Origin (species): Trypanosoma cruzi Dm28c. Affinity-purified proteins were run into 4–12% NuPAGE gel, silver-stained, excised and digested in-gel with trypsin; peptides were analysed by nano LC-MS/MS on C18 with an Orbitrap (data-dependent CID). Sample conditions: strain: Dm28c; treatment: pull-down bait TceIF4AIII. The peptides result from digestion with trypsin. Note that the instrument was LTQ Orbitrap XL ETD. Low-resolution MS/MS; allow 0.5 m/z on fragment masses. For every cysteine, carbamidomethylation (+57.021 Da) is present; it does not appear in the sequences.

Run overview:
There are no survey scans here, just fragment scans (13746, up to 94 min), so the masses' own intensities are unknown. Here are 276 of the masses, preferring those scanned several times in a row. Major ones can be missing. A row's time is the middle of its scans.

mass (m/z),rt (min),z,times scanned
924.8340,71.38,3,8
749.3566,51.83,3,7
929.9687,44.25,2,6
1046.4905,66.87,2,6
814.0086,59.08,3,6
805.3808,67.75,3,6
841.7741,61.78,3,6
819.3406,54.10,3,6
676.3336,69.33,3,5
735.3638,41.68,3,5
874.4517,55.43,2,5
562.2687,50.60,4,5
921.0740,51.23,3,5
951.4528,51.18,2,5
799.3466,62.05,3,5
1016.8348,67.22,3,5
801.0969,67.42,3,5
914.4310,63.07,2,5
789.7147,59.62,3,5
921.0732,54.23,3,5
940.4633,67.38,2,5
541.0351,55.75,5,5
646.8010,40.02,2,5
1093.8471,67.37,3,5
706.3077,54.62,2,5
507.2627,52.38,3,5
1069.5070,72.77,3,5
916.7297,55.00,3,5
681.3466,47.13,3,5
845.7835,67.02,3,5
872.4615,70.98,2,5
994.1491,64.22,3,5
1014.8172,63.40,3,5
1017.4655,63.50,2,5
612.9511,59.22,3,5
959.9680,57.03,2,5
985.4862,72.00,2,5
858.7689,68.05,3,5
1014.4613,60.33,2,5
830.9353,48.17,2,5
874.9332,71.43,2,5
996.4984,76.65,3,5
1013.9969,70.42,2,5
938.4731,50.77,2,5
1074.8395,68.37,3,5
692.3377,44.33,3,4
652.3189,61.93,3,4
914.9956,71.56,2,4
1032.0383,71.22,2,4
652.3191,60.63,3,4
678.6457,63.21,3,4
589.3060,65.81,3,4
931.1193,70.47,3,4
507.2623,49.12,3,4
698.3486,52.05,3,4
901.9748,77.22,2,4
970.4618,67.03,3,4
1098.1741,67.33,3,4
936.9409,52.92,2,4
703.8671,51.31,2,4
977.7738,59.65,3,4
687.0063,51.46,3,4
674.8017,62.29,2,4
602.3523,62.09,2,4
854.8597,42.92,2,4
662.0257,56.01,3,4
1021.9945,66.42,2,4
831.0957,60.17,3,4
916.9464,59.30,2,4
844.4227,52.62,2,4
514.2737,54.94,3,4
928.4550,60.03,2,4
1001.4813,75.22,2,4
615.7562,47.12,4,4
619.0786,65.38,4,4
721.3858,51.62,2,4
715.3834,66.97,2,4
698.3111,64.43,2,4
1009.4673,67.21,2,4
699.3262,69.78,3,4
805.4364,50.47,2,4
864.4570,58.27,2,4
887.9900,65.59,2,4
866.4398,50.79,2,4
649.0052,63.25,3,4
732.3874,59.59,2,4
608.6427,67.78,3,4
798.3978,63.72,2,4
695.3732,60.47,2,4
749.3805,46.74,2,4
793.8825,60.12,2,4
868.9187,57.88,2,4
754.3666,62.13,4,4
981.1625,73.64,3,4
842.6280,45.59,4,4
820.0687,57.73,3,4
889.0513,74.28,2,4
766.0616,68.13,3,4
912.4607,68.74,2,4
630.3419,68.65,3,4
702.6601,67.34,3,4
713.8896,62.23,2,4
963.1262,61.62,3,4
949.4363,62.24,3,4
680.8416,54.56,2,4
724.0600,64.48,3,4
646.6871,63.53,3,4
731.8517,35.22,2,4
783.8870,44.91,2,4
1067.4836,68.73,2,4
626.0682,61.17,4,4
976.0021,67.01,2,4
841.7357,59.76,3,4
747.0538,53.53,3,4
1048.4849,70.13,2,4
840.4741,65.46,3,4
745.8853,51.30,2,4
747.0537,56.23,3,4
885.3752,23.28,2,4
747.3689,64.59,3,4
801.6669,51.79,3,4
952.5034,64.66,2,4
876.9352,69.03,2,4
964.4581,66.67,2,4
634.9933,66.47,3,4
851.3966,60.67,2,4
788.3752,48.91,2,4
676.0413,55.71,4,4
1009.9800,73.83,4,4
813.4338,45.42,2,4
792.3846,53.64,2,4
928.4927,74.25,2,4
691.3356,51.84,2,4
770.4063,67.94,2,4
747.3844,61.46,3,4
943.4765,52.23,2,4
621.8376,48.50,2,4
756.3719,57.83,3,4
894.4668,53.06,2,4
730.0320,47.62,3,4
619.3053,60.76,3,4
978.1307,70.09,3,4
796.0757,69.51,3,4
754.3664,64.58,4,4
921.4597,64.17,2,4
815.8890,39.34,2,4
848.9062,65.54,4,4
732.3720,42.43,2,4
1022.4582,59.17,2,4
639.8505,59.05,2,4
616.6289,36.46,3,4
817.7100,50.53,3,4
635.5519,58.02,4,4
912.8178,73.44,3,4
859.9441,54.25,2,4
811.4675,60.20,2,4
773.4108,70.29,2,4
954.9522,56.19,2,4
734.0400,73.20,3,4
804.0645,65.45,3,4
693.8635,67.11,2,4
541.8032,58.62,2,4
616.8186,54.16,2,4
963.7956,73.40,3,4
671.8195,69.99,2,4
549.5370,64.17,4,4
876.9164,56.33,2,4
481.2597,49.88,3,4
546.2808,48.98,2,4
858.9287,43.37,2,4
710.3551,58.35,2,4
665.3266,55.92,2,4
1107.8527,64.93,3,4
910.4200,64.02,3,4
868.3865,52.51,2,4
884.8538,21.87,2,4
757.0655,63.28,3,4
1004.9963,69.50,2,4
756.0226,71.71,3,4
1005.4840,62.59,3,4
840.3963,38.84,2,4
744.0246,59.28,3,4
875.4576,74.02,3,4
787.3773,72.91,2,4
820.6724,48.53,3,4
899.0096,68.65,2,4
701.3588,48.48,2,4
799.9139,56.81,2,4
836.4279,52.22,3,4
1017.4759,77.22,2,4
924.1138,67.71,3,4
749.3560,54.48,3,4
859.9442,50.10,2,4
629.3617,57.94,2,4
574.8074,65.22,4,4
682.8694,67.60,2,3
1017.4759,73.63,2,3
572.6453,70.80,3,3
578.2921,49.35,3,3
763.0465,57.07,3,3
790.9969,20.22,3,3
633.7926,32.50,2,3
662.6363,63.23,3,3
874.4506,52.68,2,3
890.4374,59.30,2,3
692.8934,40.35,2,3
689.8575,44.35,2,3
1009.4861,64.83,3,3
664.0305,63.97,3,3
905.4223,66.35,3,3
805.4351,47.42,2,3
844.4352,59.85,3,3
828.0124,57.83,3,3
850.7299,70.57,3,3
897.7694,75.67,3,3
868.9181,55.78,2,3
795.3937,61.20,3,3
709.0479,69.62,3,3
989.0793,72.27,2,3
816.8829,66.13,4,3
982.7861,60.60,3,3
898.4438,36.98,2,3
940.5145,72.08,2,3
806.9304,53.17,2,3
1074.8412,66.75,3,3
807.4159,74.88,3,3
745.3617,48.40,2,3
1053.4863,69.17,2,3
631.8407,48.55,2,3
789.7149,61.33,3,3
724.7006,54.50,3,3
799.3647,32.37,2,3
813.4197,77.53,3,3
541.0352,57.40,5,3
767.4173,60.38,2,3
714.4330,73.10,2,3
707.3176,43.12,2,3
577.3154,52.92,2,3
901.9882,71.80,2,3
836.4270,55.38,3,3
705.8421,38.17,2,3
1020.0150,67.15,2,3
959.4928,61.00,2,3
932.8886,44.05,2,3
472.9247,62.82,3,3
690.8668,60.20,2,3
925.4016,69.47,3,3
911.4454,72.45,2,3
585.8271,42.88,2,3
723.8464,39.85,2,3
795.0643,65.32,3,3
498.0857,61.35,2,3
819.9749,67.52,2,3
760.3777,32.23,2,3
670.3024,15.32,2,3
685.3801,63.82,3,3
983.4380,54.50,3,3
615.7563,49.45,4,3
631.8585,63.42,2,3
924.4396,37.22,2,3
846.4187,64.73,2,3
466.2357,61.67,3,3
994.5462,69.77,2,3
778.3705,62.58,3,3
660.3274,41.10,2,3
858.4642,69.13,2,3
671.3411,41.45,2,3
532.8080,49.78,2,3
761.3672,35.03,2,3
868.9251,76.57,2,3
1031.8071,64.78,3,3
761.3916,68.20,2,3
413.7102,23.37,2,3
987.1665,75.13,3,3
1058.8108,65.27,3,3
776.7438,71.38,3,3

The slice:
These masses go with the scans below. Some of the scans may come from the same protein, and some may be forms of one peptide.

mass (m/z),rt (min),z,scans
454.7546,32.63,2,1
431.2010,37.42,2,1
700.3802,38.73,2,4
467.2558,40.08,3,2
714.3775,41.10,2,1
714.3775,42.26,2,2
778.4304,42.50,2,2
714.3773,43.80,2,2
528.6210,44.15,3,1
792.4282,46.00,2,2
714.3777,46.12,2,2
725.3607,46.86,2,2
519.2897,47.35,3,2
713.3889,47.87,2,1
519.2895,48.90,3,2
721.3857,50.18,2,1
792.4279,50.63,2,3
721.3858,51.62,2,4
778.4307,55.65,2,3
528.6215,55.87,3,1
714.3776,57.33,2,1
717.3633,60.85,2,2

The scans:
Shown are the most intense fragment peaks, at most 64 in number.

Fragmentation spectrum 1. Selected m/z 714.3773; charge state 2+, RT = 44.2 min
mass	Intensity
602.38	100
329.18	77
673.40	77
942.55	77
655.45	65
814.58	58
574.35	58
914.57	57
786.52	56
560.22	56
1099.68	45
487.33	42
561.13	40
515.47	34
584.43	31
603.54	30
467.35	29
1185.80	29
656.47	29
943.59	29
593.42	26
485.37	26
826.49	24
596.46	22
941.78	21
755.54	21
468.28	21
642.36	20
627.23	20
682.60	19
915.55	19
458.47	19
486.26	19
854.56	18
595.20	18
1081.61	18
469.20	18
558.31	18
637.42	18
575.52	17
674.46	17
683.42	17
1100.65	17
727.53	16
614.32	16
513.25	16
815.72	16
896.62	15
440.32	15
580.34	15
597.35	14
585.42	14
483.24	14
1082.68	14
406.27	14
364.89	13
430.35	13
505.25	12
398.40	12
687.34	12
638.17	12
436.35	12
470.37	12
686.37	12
ID: no confident match

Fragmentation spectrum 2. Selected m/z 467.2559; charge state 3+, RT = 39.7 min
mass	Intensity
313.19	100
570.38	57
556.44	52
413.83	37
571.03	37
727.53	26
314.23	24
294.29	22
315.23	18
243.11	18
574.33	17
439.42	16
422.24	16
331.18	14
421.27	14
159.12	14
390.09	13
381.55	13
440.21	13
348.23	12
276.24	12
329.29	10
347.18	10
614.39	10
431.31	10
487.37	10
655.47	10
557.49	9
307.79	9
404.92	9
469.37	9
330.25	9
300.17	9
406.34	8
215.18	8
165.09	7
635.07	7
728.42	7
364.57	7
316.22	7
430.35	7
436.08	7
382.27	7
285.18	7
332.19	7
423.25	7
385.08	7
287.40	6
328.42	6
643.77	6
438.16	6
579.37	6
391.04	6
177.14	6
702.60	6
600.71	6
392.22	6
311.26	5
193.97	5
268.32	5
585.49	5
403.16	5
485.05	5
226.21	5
ID: LESGVQIVSGTPGR - very strong
Protein: Probable eukaryotic initiation factor 4A (TCDM_08391, V5ASE8)
Peak identities:
- b2, 243.11
- y3-H2O, 311.26
- y3, 329.29
- b8-H2O++, 404.92
- b8++, 413.83
- y4, 430.35
- y5, 487.37
- y12-H2O++, 570.38
- y6, 574.33
- y12++, 579.37
- b6, 614.39
- b7, 727.53
- b7 M+1, 728.42

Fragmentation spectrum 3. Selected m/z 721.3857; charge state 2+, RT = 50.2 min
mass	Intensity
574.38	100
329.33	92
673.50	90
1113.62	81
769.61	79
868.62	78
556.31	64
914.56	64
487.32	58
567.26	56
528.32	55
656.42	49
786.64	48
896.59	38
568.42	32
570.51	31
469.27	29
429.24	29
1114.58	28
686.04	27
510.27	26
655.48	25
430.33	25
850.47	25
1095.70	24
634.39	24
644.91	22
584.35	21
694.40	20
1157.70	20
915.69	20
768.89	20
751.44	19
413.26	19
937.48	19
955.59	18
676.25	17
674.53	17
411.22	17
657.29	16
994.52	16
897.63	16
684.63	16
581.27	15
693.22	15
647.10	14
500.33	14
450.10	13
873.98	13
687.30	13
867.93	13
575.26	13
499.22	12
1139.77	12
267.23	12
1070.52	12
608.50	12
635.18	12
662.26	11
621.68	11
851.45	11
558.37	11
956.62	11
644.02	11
Against scan 2, the neutral mass is about 42.01 Da heavier. Shared peaks include that scan's y3, y4, y5 and y6. Shifted by that mass: scan 2's b6 to 656.42, b7 to 769.61.
ID: [+42.0106]-LESGVQIVSGTPGR - strong
Protein: Probable eukaryotic initiation factor 4A (TCDM_08391, V5ASE8)
Peak identities:
- b2-H2O, 267.23
- y3, 329.33
- b4-H2O, 411.22
- y4-NH3, 413.26
- b4, 429.24
- y4, 430.33
- y5, 487.32
- a5, 500.33
- b5-H2O, 510.27
- b5, 528.32
- y6, 574.38
- y6 M+1, 575.26
- y13++, 644.02
- y7-H2O, 655.48
- b6, 656.42
- b6 M+1, 657.29
- y7, 673.50
- y7 M+1, 674.53
- b7-H2O, 751.44
- b7, 769.61
- y8, 786.64
- b8-H2O, 850.47
- b8-H2O M+1, 851.45
- b8, 868.62
- y9, 914.56
- y9 M+1, 915.69
- b9, 955.59
- b9 M+1, 956.62
- b10-H2O, 994.52
- b11-H2O, 1095.70
- b11, 1113.62
- b11 M+1, 1114.58
- y12, 1157.70

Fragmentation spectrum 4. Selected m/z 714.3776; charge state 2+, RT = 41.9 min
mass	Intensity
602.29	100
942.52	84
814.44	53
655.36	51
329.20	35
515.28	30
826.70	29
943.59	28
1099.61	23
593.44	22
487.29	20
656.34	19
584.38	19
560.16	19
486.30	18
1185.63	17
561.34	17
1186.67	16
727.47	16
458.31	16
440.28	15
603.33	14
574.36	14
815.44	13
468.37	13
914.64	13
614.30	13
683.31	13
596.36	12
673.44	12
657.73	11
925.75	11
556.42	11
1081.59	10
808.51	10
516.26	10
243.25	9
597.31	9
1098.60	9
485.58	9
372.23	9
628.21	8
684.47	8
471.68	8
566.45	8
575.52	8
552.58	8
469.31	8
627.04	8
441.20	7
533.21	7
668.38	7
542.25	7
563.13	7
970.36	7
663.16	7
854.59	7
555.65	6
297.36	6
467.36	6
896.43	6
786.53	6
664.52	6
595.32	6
Relative to scan 2, the neutral mass is about 27.99 Da heavier. The peaks in common include scan 2's b2, b6, b7 and y3. Shifted by that mass, divided by the ion's charge: scan 2's y5 to 515.28, y6 to 602.29, y12++ to 593.44.
ID: LESGVQIVSGT[+27.9949]PGR - strong
Protein: Probable eukaryotic initiation factor 4A (TCDM_08391, V5ASE8)
Peak identities:
- b2, 243.25
- y3, 329.20
- y4-H2O, 440.28
- y4 or a5, 458.31
- y9++, 471.68
- b5, 486.30
- y5, 515.28
- y5 M+1, 516.26
- y6-H2O or y12-H2O++, 584.38
- y12++, 593.44
- b6-H2O, 596.36
- y6, 602.29
- y6 M+1, 603.33
- b6, 614.30
- b7, 727.47
- b8-H2O, 808.51
- y8, 814.44
- y8 M+1, 815.44
- b9-NH3, 896.43
- y9, 942.52
- y9 M+1, 943.59
- b11-H2O or y11-NH3, 1081.59
- y11, 1098.60
- b11, 1099.61
- y12, 1185.63

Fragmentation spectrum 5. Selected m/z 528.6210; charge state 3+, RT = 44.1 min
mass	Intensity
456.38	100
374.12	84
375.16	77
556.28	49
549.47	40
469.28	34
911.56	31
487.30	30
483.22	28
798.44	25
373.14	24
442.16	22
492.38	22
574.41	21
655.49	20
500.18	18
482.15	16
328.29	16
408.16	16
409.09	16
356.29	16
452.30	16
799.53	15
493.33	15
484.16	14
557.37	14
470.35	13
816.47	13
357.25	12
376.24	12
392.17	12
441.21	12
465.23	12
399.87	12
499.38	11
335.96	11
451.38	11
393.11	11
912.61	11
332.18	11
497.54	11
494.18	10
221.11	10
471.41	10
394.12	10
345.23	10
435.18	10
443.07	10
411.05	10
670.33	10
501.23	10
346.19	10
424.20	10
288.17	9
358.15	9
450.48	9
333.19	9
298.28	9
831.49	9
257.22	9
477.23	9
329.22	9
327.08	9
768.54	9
Relative to scan 2, this peptide measures about 184.10 Da heavier. Recurring here: scan 2's y5 and y6. Moved by the same mass: scan 2's b6 to 798.44 (b7 here), b7 to 911.56 (b8 here).
ID: [+27.9949]-RLESGVQIVSGTPGR - moderate; or RLES[+27.9949]GVQIVSGTPGR - very weak
The site of the modification is ambiguous.
Protein: Probable eukaryotic initiation factor 4A (TCDM_08391, V5ASE8)
Peak identities under the best match:
- b2, 298.28
- b6++, 335.96
- b7++, 399.87
- b8++, 456.38
- y5-H2O, 469.28
- y5-H2O M+1, 470.35
- y5, 487.30
- b10++, 549.47
- y6-H2O, 556.28
- y6-H2O M+1, 557.37
- y6, 574.41
- b6, 670.33
- b7, 798.44
- b7 M+1, 799.53
- b8, 911.56
- b8 M+1, 912.61

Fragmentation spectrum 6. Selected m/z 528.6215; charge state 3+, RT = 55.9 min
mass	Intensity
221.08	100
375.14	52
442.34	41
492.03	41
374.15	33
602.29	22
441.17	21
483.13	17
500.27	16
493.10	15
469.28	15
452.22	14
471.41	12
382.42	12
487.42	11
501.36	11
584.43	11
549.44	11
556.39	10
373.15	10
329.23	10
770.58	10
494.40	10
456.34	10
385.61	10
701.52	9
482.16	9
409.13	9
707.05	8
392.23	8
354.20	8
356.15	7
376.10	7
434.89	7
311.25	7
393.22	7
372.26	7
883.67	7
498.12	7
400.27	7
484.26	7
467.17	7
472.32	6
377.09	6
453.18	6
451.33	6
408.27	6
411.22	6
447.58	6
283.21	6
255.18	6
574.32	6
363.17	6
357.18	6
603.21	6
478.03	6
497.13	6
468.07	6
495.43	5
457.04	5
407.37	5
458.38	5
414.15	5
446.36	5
ID: RLESGVQIVSGT[+27.9949]PGR - very weak; or RLESGVQIVS[+27.9949]GTPGR - very weak
The site of the modification is ambiguous.
Protein: Probable eukaryotic initiation factor 4A (TCDM_08391, V5ASE8), if the peptide is right
Peak identities under the best match:
- y3-H2O, 311.25
- y3, 329.23
- b7++, 385.61
- y4-NH3, 441.17
- b8++, 442.34
- b4-NH3, 469.28
- b9++, 492.03
- y12-H2O++ or y6-H2O, 584.43
- y6, 602.29
- y6 M+1, 603.21
- y7, 701.52
- b7, 770.58
- b8, 883.67

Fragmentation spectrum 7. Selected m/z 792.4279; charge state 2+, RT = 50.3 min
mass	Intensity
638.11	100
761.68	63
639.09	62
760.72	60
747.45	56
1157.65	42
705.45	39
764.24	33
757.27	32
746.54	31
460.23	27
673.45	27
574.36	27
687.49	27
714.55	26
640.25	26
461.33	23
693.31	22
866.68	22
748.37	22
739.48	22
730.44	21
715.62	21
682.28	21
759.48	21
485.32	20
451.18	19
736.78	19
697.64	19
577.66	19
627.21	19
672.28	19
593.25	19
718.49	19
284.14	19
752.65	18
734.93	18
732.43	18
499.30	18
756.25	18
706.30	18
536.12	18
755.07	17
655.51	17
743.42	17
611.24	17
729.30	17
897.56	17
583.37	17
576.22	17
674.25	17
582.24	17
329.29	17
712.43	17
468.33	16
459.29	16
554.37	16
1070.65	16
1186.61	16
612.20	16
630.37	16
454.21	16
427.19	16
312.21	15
ID: none found

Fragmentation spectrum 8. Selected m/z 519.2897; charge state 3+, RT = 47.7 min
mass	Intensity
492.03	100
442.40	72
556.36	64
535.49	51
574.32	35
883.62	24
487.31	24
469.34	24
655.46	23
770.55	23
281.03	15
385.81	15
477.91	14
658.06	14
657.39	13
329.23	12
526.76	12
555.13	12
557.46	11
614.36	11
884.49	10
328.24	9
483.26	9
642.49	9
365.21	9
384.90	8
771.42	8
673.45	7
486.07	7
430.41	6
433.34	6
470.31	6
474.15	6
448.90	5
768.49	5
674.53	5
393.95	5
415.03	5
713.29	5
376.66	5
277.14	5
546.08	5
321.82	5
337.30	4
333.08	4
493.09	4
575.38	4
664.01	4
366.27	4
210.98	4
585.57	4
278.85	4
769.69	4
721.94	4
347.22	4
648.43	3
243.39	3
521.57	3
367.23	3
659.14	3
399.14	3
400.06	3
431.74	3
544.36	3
Relative to scan 2, the neutral mass is about 156.10 Da heavier. Shared peaks include that scan's y3, y4, y5 and y6. Shifted by that mass, divided by the ion's charge: scan 2's b6 to 770.55 (b7 here), b7 to 883.62 (b8 here), b8++ to 492.03 (b9++ here).
ID: RLESGVQIVSGTPGR - very strong
Protein: Probable eukaryotic initiation factor 4A (TCDM_08391, V5ASE8)
Peak identities:
- y7-H2O++, 328.24
- y3, 329.23
- y7++, 337.30
- b7++, 385.81
- y8++, 393.95
- y4, 430.41
- b8++, 442.40
- b4-NH3 or y5-H2O, 469.34
- y5, 487.31
- b9++, 492.03
- b10++, 535.49
- b11-H2O++, 555.13
- y6-H2O, 556.36
- y6-H2O M+1, 557.46
- y6, 574.32
- y6 M+1, 575.38
- b12++ or a6, 614.36
- b6, 642.49
- y7-H2O, 655.46
- y7, 673.45
- b7, 770.55
- b7 M+1, 771.42
- b8, 883.62
- b8 M+1, 884.49

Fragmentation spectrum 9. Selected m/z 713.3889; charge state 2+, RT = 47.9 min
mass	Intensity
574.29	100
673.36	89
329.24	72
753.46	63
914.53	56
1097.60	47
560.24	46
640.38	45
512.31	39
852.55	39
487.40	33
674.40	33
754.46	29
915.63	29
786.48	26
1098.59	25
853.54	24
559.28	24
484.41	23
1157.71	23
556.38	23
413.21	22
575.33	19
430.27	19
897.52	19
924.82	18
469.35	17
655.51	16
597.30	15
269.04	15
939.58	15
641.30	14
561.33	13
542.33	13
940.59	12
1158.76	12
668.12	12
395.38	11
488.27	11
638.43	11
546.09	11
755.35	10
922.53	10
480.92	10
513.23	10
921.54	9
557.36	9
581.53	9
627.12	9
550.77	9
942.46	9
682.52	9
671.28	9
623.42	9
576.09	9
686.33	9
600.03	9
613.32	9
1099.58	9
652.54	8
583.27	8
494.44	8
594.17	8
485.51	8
Compared with scan 2, the neutral mass is about 26.02 Da heavier. Recurring here: scan 2's y3, y4, y5 and y6. Moved by the same mass: that scan's b6 to 640.38, b7 to 753.46.
ID: [+26.0157]-LESGVQIVSGTPGR - strong
Protein: Probable eukaryotic initiation factor 4A (TCDM_08391, V5ASE8)
Peak identities:
- y3, 329.24
- b4, 413.21
- y4, 430.27
- a5, 484.41
- y5, 487.40
- y5 M+1, 488.27
- b5, 512.31
- b5 M+1, 513.23
- y6, 574.29
- y6 M+1, 575.33
- b6-NH3, 623.42
- b6, 640.38
- b6 M+1, 641.30
- y7, 673.36
- y7 M+1, 674.40
- b7, 753.46
- b7 M+1, 754.46
- y8, 786.48
- b8, 852.55
- b8 M+1, 853.54
- y9-NH3, 897.52
- y9, 914.53
- y9 M+1, 915.63
- b9-H2O, 921.54
- b9-NH3, 922.53
- b9, 939.58
- b11, 1097.60
- b11 M+1, 1098.59
- y12, 1157.71
- y12 M+1, 1158.76

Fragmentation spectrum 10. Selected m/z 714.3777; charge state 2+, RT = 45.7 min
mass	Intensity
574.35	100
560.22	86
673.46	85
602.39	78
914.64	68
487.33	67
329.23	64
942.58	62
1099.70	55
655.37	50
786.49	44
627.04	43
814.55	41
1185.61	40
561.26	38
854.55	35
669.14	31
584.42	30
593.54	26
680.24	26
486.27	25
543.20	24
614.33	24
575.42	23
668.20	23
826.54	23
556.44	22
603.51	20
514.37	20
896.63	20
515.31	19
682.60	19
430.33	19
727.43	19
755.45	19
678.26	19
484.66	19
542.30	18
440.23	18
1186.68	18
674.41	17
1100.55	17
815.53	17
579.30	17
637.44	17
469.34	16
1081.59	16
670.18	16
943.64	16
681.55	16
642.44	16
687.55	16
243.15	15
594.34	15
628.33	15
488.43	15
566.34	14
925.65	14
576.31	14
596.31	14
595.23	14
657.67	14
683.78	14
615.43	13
Same precursor as scan 4, but 4 min later. A modification may sit on another residue here, which would move the fragments between the two sites. Shared peaks include that scan's b2, b11, y3, y12 and y12++.
ID: LES[+27.9949]GVQIVSGTPGR - moderate; or [+27.9949]-LESGVQIVSGTPGR - very weak
The site of the modification is ambiguous.
Protein: Probable eukaryotic initiation factor 4A (TCDM_08391, V5ASE8), if the peptide is right
Peak identities under the best match:
- b2, 243.15
- y3, 329.23
- y4, 430.33
- y5-H2O, 469.34
- a5, 486.27
- y5, 487.33
- y5 M+1, 488.43
- b5, 514.37
- y6, 574.35
- y6 M+1, 575.42
- y12++, 593.54
- a6, 614.33
- b6, 642.44
- y7, 673.46
- y7 M+1, 674.41
- a7, 727.43
- b7, 755.45
- y8, 786.49
- a8, 826.54
- b8, 854.55
- y9, 914.64
- b11-H2O, 1081.59
- b11, 1099.70
- b11 M+1, 1100.55
- y12, 1185.61
- y12 M+1, 1186.68

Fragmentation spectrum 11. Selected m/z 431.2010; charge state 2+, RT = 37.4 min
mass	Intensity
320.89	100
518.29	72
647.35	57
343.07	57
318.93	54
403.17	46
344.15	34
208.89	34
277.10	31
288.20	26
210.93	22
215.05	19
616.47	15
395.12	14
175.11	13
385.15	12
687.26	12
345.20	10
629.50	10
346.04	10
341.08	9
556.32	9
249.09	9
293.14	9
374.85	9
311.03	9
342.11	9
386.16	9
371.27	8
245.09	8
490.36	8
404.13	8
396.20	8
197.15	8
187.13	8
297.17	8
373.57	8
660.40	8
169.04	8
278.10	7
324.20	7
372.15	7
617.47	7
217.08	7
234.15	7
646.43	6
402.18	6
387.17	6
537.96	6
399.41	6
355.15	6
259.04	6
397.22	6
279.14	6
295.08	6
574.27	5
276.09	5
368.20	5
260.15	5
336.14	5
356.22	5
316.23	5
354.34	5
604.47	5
ID: S[+27.9949]VEDDIR - weak; or [+27.9949]-SVEDDIR - weak
The site of the modification is ambiguous.
Protein: Probable eukaryotic initiation factor 4A (TCDM_08391, V5ASE8)
Peak identities under the best match:
- y1, 175.11
- a2, 187.13
- b2-H2O, 197.15
- b2, 215.05
- y2, 288.20
- a3, 316.23
- y3-H2O, 385.15
- y3, 403.17
- y3 M+1, 404.13
- y4, 518.29
- b5, 574.27
- y5, 647.35
- b6, 687.26

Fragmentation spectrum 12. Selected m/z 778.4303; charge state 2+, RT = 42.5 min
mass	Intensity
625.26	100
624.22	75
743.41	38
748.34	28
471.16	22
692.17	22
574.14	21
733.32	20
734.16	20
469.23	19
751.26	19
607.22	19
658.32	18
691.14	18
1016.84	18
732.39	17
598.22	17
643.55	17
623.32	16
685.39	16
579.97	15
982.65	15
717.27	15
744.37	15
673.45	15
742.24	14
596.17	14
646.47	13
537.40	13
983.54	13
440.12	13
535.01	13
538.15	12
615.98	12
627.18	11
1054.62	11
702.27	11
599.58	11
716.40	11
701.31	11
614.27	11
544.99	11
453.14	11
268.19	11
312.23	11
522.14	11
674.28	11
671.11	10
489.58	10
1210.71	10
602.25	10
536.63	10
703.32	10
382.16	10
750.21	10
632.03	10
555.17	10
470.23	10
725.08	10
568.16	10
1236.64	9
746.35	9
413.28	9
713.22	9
ID: RLESGVQIVSGTPGR - strong
Protein: Probable eukaryotic initiation factor 4A (TCDM_08391, V5ASE8)
Peak identities:
- y3-NH3, 312.23
- b3-NH3, 382.16
- y4-NH3, 413.28
- b4-NH3 or y5-H2O, 469.23
- b6-H2O, 624.22
- b6-NH3, 625.26
- y7, 673.45
- b9, 982.65
- b12-NH3, 1210.71

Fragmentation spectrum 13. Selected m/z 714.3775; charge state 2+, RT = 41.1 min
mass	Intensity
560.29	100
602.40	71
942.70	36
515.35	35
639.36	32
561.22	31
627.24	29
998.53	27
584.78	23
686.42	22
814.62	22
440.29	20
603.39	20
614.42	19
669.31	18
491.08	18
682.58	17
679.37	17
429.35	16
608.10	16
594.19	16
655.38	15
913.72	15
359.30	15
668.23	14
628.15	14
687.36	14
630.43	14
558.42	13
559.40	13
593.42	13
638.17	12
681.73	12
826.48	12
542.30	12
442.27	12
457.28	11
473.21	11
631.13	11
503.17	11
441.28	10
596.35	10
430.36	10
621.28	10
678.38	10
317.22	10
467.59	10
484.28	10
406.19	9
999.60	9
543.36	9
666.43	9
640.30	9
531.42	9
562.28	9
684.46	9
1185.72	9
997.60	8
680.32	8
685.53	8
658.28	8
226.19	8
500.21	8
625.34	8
ID: no peptide assigned

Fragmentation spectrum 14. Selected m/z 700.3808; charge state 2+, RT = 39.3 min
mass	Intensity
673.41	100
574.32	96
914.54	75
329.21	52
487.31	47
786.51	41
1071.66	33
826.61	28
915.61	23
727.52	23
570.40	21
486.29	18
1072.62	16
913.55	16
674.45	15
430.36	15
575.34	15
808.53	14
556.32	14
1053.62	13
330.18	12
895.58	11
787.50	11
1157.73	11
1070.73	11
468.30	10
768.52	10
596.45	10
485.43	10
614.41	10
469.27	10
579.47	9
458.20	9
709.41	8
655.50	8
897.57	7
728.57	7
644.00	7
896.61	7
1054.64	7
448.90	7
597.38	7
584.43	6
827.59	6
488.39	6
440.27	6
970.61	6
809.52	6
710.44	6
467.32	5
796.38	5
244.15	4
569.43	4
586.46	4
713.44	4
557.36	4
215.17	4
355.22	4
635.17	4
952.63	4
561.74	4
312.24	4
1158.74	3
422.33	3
Same neutral mass as scan 2, at another charge and at about the same time. Recurring here: that scan's b6, b7, y3, y4, y5, y6 and y12++.
ID: LESGVQIVSGTPGR - very strong
Protein: Probable eukaryotic initiation factor 4A (TCDM_08391, V5ASE8)
Peak identities:
- y3, 329.21
- b3, 330.18
- y4, 430.36
- b5-H2O, 468.30
- b5, 486.29
- y5, 487.31
- y5 M+1, 488.39
- y6-H2O, 556.32
- y12-H2O++, 570.40
- y6, 574.32
- y6 M+1, 575.34
- y12++, 579.47
- a6, 586.46
- b6-H2O, 596.45
- b6, 614.41
- y13++, 644.00
- y7-H2O, 655.50
- y7, 673.41
- y7 M+1, 674.45
- b7-H2O, 709.41
- b7, 727.52
- b7 M+1, 728.57
- y8-H2O, 768.52
- y8, 786.51
- y8 M+1, 787.50
- b8-H2O, 808.53
- b8, 826.61
- b8 M+1, 827.59
- b9-H2O, 895.58
- y9-NH3, 897.57
- b9, 913.55
- y9, 914.54
- y9 M+1, 915.61
- b10-H2O, 952.63
- b10, 970.61
- b11-H2O or y11-NH3, 1053.62
- y11, 1070.73
- b11, 1071.66
- b11 M+1, 1072.62
- y12, 1157.73
- y12 M+1, 1158.74

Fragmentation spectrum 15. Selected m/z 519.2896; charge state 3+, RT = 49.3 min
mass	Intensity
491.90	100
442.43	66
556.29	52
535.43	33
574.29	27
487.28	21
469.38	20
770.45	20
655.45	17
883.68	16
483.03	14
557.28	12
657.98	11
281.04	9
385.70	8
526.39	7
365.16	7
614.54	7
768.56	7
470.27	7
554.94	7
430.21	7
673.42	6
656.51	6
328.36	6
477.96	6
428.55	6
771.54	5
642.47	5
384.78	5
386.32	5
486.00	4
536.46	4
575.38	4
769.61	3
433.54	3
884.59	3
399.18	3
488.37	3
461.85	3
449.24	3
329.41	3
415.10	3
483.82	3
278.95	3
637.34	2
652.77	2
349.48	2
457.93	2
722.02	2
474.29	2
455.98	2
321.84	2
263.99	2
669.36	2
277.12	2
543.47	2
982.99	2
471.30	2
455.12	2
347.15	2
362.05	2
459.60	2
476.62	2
Same precursor as scan 8, but 2 min later. Recurring here: scan 8's b8, b8++, b9++, b10++, y4, y5, y6 and y7.
ID: RLESGVQIVSGTPGR - very strong
Protein: Probable eukaryotic initiation factor 4A (TCDM_08391, V5ASE8)
Peak identities:
- b7++, 385.70
- b3, 399.18
- y4, 430.21
- b8++, 442.43
- y9++, 457.93
- b4-NH3 or y5-H2O, 469.38
- b9-H2O++, 483.03
- y5, 487.28
- y5 M+1, 488.37
- b9++, 491.90
- b10++, 535.43
- y6-H2O, 556.29
- y6, 574.29
- y6 M+1, 575.38
- b6, 642.47
- y7-H2O, 655.45
- y7-H2O M+1, 656.51
- y7, 673.42
- b7, 770.45
- b7 M+1, 771.54
- b8, 883.68
- b8 M+1, 884.59

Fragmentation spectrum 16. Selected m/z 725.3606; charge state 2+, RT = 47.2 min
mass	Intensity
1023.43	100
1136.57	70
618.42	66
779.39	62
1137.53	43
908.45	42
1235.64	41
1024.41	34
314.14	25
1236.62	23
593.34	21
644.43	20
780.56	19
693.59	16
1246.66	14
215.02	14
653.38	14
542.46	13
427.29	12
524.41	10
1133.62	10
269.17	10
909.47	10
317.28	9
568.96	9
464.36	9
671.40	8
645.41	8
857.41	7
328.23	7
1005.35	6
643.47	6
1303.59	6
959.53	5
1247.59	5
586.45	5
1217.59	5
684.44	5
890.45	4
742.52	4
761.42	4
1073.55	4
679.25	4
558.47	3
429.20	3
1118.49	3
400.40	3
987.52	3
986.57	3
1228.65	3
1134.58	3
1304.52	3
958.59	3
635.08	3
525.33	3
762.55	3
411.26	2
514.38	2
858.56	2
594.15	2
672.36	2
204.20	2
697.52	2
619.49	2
ID: TLVLDEADEM[+15.9949]LGK - very strong
Protein: Probable eukaryotic initiation factor 4A (TCDM_08391, V5ASE8)
Peak identities:
- y2, 204.20
- b2, 215.02
- b3, 314.14
- y3, 317.28
- b4, 427.29
- y4, 464.36
- a5, 514.38
- b5-H2O, 524.41
- b5, 542.46
- y10++, 568.96
- y5, 593.34
- y5 M+1, 594.15
- y11++, 618.42
- a6, 643.47
- b6-H2O, 653.38
- b6, 671.40
- b6 M+1, 672.36
- b7, 742.52
- y7-H2O, 761.42
- y7-H2O M+1, 762.55
- y7, 779.39
- y7 M+1, 780.56
- b8, 857.41
- b8 M+1, 858.56
- y8-H2O, 890.45
- y8, 908.45
- y8 M+1, 909.47
- a9, 958.59
- b9, 986.57
- y9, 1023.43
- y9 M+1, 1024.41
- y10-H2O, 1118.49
- b10, 1133.62
- b10 M+1, 1134.58
- y10, 1136.57
- y10 M+1, 1137.53
- y11-H2O, 1217.59
- b11-H2O, 1228.65
- y11, 1235.64
- y11 M+1, 1236.62
- b11, 1246.66
- b11 M+1, 1247.59
- b12, 1303.59
- b12 M+1, 1304.52

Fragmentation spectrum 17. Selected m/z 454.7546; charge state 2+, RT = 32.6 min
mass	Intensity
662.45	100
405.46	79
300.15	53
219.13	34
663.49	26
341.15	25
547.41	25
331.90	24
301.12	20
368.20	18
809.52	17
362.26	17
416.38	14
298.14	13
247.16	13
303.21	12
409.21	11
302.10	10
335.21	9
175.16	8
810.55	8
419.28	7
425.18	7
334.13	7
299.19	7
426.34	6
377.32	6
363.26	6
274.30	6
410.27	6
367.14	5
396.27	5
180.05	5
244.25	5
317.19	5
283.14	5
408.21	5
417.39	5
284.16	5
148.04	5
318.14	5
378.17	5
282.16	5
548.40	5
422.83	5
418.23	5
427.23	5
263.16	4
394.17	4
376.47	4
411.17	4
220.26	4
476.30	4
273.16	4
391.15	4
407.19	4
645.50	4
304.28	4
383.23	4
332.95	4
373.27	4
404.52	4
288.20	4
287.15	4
ID: VFDMIKR - very strong
Protein: Probable eukaryotic initiation factor 4A (TCDM_08391, V5ASE8)
Peak identities:
- y1, 175.16
- a2, 219.13
- b2, 247.16
- y2, 303.21
- y5++, 331.90
- b3, 362.26
- b3 M+1, 363.26
- y6++, 405.46
- y3, 416.38
- y3 M+1, 417.39
- y4, 547.41
- y4 M+1, 548.40
- y5-NH3, 645.50
- y5, 662.45
- y5 M+1, 663.49
- y6, 809.52
- y6 M+1, 810.55

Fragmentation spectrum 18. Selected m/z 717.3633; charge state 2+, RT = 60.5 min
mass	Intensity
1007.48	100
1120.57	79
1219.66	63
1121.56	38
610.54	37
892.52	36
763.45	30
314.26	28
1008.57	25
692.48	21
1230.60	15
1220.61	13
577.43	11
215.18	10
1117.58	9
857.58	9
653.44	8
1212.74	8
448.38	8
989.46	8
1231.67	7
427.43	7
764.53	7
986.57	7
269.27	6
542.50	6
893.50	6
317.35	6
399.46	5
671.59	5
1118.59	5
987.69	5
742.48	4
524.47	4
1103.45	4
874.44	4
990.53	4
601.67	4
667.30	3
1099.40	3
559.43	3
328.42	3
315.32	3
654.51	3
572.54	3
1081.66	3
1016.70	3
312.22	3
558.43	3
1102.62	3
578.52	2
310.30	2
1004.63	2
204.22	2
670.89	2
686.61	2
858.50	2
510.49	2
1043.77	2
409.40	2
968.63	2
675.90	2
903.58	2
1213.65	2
Against scan 16, this peptide measures about 15.99 Da lighter. Shared peaks include that scan's b4, b5, b6, b7, b8, b9, y2 and y3. Moved by the same mass: that scan's b10 to 1117.58, b11 to 1230.60, y4 to 448.38, y5 to 577.43, y7 to 763.45.
ID: TLVLDEADEMLGK - very strong
Protein: Probable eukaryotic initiation factor 4A (TCDM_08391, V5ASE8)
Peak identities:
- y2, 204.22
- b2, 215.18
- b3, 314.26
- y3, 317.35
- a4, 399.46
- b4-H2O, 409.40
- b4, 427.43
- y4, 448.38
- b5-H2O, 524.47
- b5, 542.50
- y5-H2O, 559.43
- y5, 577.43
- y5 M+1, 578.52
- y11++, 610.54
- b6-H2O, 653.44
- b6-H2O M+1, 654.51
- b6, 671.59
- y6, 692.48
- b7, 742.48
- y7, 763.45
- y7 M+1, 764.53
- b8, 857.58
- b8 M+1, 858.50
- y8-H2O, 874.44
- y8, 892.52
- y8 M+1, 893.50
- b9-H2O, 968.63
- b9, 986.57
- b9 M+1, 987.69
- y9-H2O, 989.46
- y9, 1007.48
- y9 M+1, 1008.57
- y10-H2O, 1102.62
- b10, 1117.58
- b10 M+1, 1118.59
- y10, 1120.57
- y10 M+1, 1121.56
- b11-H2O, 1212.74
- y11, 1219.66
- y11 M+1, 1220.61
- b11, 1230.60
- b11 M+1, 1231.67

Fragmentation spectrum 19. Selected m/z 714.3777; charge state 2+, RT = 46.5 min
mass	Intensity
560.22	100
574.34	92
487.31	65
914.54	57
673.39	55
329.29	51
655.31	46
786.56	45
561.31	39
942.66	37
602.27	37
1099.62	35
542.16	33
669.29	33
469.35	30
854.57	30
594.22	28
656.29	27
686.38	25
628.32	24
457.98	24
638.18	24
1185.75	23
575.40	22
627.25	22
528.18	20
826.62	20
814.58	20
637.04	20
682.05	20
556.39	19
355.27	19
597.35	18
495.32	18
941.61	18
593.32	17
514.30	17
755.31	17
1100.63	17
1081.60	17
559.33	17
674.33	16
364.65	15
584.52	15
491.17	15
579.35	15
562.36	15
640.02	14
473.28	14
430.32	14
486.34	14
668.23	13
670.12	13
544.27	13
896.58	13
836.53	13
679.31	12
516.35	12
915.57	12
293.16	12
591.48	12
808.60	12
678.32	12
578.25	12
Relative to scan 14, the neutral mass is about 27.99 Da heavier. The peaks in common include scan 14's y3, y4, y5, y6, y7, y8, y9 and y12++. Shifted by that mass: scan 14's b5 to 514.30, b7 to 755.31, b8 to 854.57, b9 to 941.61, b11 to 1099.62.
ID: [+27.9949]-LESGVQIVSGTPGR - weak; or LES[+27.9949]GVQIVSGTPGR - very weak
The site of the modification is ambiguous.
Protein: Probable eukaryotic initiation factor 4A (TCDM_08391, V5ASE8)
Peak identities under the best match:
- y3, 329.29
- y4, 430.32
- y9++, 457.98
- a5, 486.34
- y5, 487.31
- b5, 514.30
- y6, 574.34
- y6 M+1, 575.40
- y12++, 579.35
- y7, 673.39
- y7 M+1, 674.33
- b7, 755.31
- y8, 786.56
- b8-H2O, 836.53
- b8, 854.57
- y9-H2O, 896.58
- y9, 914.54
- y9 M+1, 915.57
- b9, 941.61
- b11-H2O, 1081.60
- b11, 1099.62
- b11 M+1, 1100.63

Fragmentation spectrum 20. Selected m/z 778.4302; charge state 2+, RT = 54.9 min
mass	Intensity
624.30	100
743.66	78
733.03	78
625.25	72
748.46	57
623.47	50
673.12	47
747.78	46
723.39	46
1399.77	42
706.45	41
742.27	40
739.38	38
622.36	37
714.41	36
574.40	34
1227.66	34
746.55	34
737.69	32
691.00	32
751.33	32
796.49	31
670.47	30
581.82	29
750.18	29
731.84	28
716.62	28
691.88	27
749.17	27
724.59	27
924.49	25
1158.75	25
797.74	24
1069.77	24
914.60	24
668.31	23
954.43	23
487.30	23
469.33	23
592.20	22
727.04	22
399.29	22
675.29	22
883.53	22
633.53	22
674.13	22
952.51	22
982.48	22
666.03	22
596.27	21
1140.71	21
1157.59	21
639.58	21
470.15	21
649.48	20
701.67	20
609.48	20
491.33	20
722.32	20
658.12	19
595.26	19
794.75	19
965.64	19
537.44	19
The same neutral mass as scan 15, in a different charge state, but 6 min later. The peaks in common include that scan's b3, b8, y5, y6 and y7.
ID: RLESGVQIVSGTPGR - very strong
Protein: Probable eukaryotic initiation factor 4A (TCDM_08391, V5ASE8)
Peak identities:
- b3, 399.29
- b4-NH3 or y5-H2O, 469.33
- y5, 487.30
- y6, 574.40
- b6-H2O, 624.30
- y7, 673.12
- y7 M+1, 674.13
- b8, 883.53
- y9, 914.60
- b9-NH3, 965.64
- b9, 982.48
- b10, 1069.77
- y12, 1157.59
- b12, 1227.66
- y14, 1399.77

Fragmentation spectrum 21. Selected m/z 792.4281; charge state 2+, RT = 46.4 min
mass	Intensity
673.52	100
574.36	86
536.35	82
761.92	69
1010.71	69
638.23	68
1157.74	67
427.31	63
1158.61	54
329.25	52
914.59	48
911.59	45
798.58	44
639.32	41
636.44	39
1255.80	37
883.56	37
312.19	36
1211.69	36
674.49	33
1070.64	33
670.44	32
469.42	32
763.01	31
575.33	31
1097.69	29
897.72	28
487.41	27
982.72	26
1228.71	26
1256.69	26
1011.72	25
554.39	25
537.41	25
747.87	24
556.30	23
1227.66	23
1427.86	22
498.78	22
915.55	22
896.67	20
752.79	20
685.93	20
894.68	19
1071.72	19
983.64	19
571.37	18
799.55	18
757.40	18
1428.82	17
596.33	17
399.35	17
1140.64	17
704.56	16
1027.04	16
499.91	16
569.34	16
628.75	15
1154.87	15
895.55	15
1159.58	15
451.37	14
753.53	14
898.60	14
Relative to scan 8, the neutral mass is about 27.99 Da heavier. Recurring here: that scan's y3, y5, y6 and y7. Shifted by that mass: scan 8's b6 to 670.44, b7 to 798.58, b8 to 911.59.
ID: [+27.9949]-RLESGVQIVSGTPGR - weak
Protein: Probable eukaryotic initiation factor 4A (TCDM_08391, V5ASE8), if the peptide is right
Peak identities:
- y3, 329.25
- a3, 399.35
- b3, 427.31
- y5, 487.41
- b5-NH3, 554.39
- y6-H2O, 556.30
- b5, 571.37
- y6, 574.36
- y6 M+1, 575.33
- b6, 670.44
- y7, 673.52
- y7 M+1, 674.49
- b7, 798.58
- b7 M+1, 799.55
- b8, 911.59
- y9, 914.59
- y9 M+1, 915.55
- b9, 1010.71
- b9 M+1, 1011.72
- y11, 1070.64
- y11 M+1, 1071.72
- b10, 1097.69
- y12-NH3, 1140.64
- y12, 1157.74
- y12 M+1, 1158.61
- b12, 1255.80
- b12 M+1, 1256.69

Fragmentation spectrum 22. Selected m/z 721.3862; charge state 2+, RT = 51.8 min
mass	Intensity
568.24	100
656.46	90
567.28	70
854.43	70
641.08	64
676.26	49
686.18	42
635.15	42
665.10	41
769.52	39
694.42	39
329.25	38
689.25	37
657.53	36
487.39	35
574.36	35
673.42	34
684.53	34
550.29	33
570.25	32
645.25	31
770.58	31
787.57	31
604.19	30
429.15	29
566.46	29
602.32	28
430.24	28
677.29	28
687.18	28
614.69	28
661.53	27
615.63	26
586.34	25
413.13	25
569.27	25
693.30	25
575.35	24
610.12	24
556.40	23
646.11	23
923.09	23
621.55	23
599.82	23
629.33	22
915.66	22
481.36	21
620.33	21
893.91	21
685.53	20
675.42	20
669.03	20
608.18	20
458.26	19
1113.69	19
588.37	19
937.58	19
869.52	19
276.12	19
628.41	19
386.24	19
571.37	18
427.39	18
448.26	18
The same precursor as scan 3, but 2 min later. Shared peaks include scan 3's b4, b6, b7, b11, y3, y5, y6 and y7.
ID: [+42.0106]-LESGVQIVSGTPGR - strong
Protein: Probable eukaryotic initiation factor 4A (TCDM_08391, V5ASE8)
Peak identities:
- y3, 329.25
- b4, 429.15
- y5, 487.39
- y6-H2O, 556.40
- y6, 574.36
- a6, 628.41
- b6, 656.46
- b6 M+1, 657.53
- y7, 673.42
- b7, 769.52
- b9-H2O, 937.58
- b11, 1113.69

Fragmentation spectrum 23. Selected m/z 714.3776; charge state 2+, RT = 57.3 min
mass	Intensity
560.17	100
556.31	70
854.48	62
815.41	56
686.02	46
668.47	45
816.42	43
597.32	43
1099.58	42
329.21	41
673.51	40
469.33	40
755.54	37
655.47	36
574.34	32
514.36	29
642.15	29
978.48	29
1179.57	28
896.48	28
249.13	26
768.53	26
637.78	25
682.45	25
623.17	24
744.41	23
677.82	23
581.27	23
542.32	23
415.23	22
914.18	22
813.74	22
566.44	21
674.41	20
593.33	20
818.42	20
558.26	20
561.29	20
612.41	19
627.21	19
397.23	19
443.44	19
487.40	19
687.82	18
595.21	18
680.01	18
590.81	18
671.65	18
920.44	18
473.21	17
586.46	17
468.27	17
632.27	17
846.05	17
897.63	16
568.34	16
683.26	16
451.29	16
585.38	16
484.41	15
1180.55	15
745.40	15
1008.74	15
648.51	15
Relative to scan 14, the neutral mass is about 27.99 Da heavier. The peaks in common include scan 14's y3, y5, y6 and y7. Moved by the same mass: that scan's b5 to 514.36, b7 to 755.54, b8 to 854.48, b11 to 1099.58.
ID: [+27.9949]-LESGVQIVSGTPGR - strong; or LES[+27.9949]GVQIVSGTPGR - very weak
The site of the modification is ambiguous.
Protein: Probable eukaryotic initiation factor 4A (TCDM_08391, V5ASE8)
Peak identities under the best match:
- y3, 329.21
- b4-H2O, 397.23
- b4, 415.23
- y5-H2O, 469.33
- y5, 487.40
- b5, 514.36
- y6-H2O, 556.31
- y6, 574.34
- y7, 673.51
- y7 M+1, 674.41
- b7, 755.54
- b8, 854.48
- y9-H2O, 896.48
- y9-H2O M+1, 897.63
- b11, 1099.58
- b12-NH3, 1179.57
- b12-NH3 M+1, 1180.55

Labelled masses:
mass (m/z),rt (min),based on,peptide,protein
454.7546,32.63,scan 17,VFDMIKR,Probable eukaryotic initiation factor 4A (V5ASE8)
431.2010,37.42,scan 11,S[+27.9949]VEDDIR (site uncertain),Probable eukaryotic initiation factor 4A (V5ASE8)
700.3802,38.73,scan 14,LESGVQIVSGTPGR,Probable eukaryotic initiation factor 4A (V5ASE8)
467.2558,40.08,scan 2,LESGVQIVSGTPGR,Probable eukaryotic initiation factor 4A (V5ASE8)
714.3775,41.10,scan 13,unknown,-
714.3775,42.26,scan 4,LESGVQIVSGT[+27.9949]PGR,Probable eukaryotic initiation factor 4A (V5ASE8)
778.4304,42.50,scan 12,RLESGVQIVSGTPGR,Probable eukaryotic initiation factor 4A (V5ASE8)
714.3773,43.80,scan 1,unknown,-
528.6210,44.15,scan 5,[+27.9949]-RLESGVQIVSGTPGR (site uncertain),Probable eukaryotic initiation factor 4A (V5ASE8)
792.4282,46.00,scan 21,[+27.9949]-RLESGVQIVSGTPGR (uncertain),"Probable eukaryotic initiation factor 4A (V5ASE8), if the peptide is right"
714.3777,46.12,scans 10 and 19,LES[+27.9949]GVQIVSGTPGR (uncertain),"Probable eukaryotic initiation factor 4A (V5ASE8), if the peptide is right"
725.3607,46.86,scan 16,TLVLDEADEM[+15.9949]LGK,Probable eukaryotic initiation factor 4A (V5ASE8)
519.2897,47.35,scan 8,RLESGVQIVSGTPGR,Probable eukaryotic initiation factor 4A (V5ASE8)
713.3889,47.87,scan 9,[+26.0157]-LESGVQIVSGTPGR,Probable eukaryotic initiation factor 4A (V5ASE8)
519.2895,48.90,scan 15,RLESGVQIVSGTPGR,Probable eukaryotic initiation factor 4A (V5ASE8)
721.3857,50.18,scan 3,[+42.0106]-LESGVQIVSGTPGR,Probable eukaryotic initiation factor 4A (V5ASE8)
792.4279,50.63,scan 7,unknown,-
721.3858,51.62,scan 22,[+42.0106]-LESGVQIVSGTPGR,Probable eukaryotic initiation factor 4A (V5ASE8)
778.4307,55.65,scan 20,RLESGVQIVSGTPGR,Probable eukaryotic initiation factor 4A (V5ASE8)
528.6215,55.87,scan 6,RLESGVQIVSGT[+27.9949]PGR (only a guess),"Probable eukaryotic initiation factor 4A (V5ASE8), if the peptide is right"
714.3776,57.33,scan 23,[+27.9949]-LESGVQIVSGTPGR (site uncertain),Probable eukaryotic initiation factor 4A (V5ASE8)
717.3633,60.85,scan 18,TLVLDEADEMLGK,Probable eukaryotic initiation factor 4A (V5ASE8)

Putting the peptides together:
- Scans 2, 3, 4, 5, 8, 9, 11, 12, 14, 15, 16, 17, 18, 19, 20, 22 and 23: 5 peptides of Probable eukaryotic initiation factor 4A (TCDM_08391, V5ASE8). These scans cover residues 130-158 and 168-180 of its 395 residues. Scans 6, 10 and 21 may belong here too.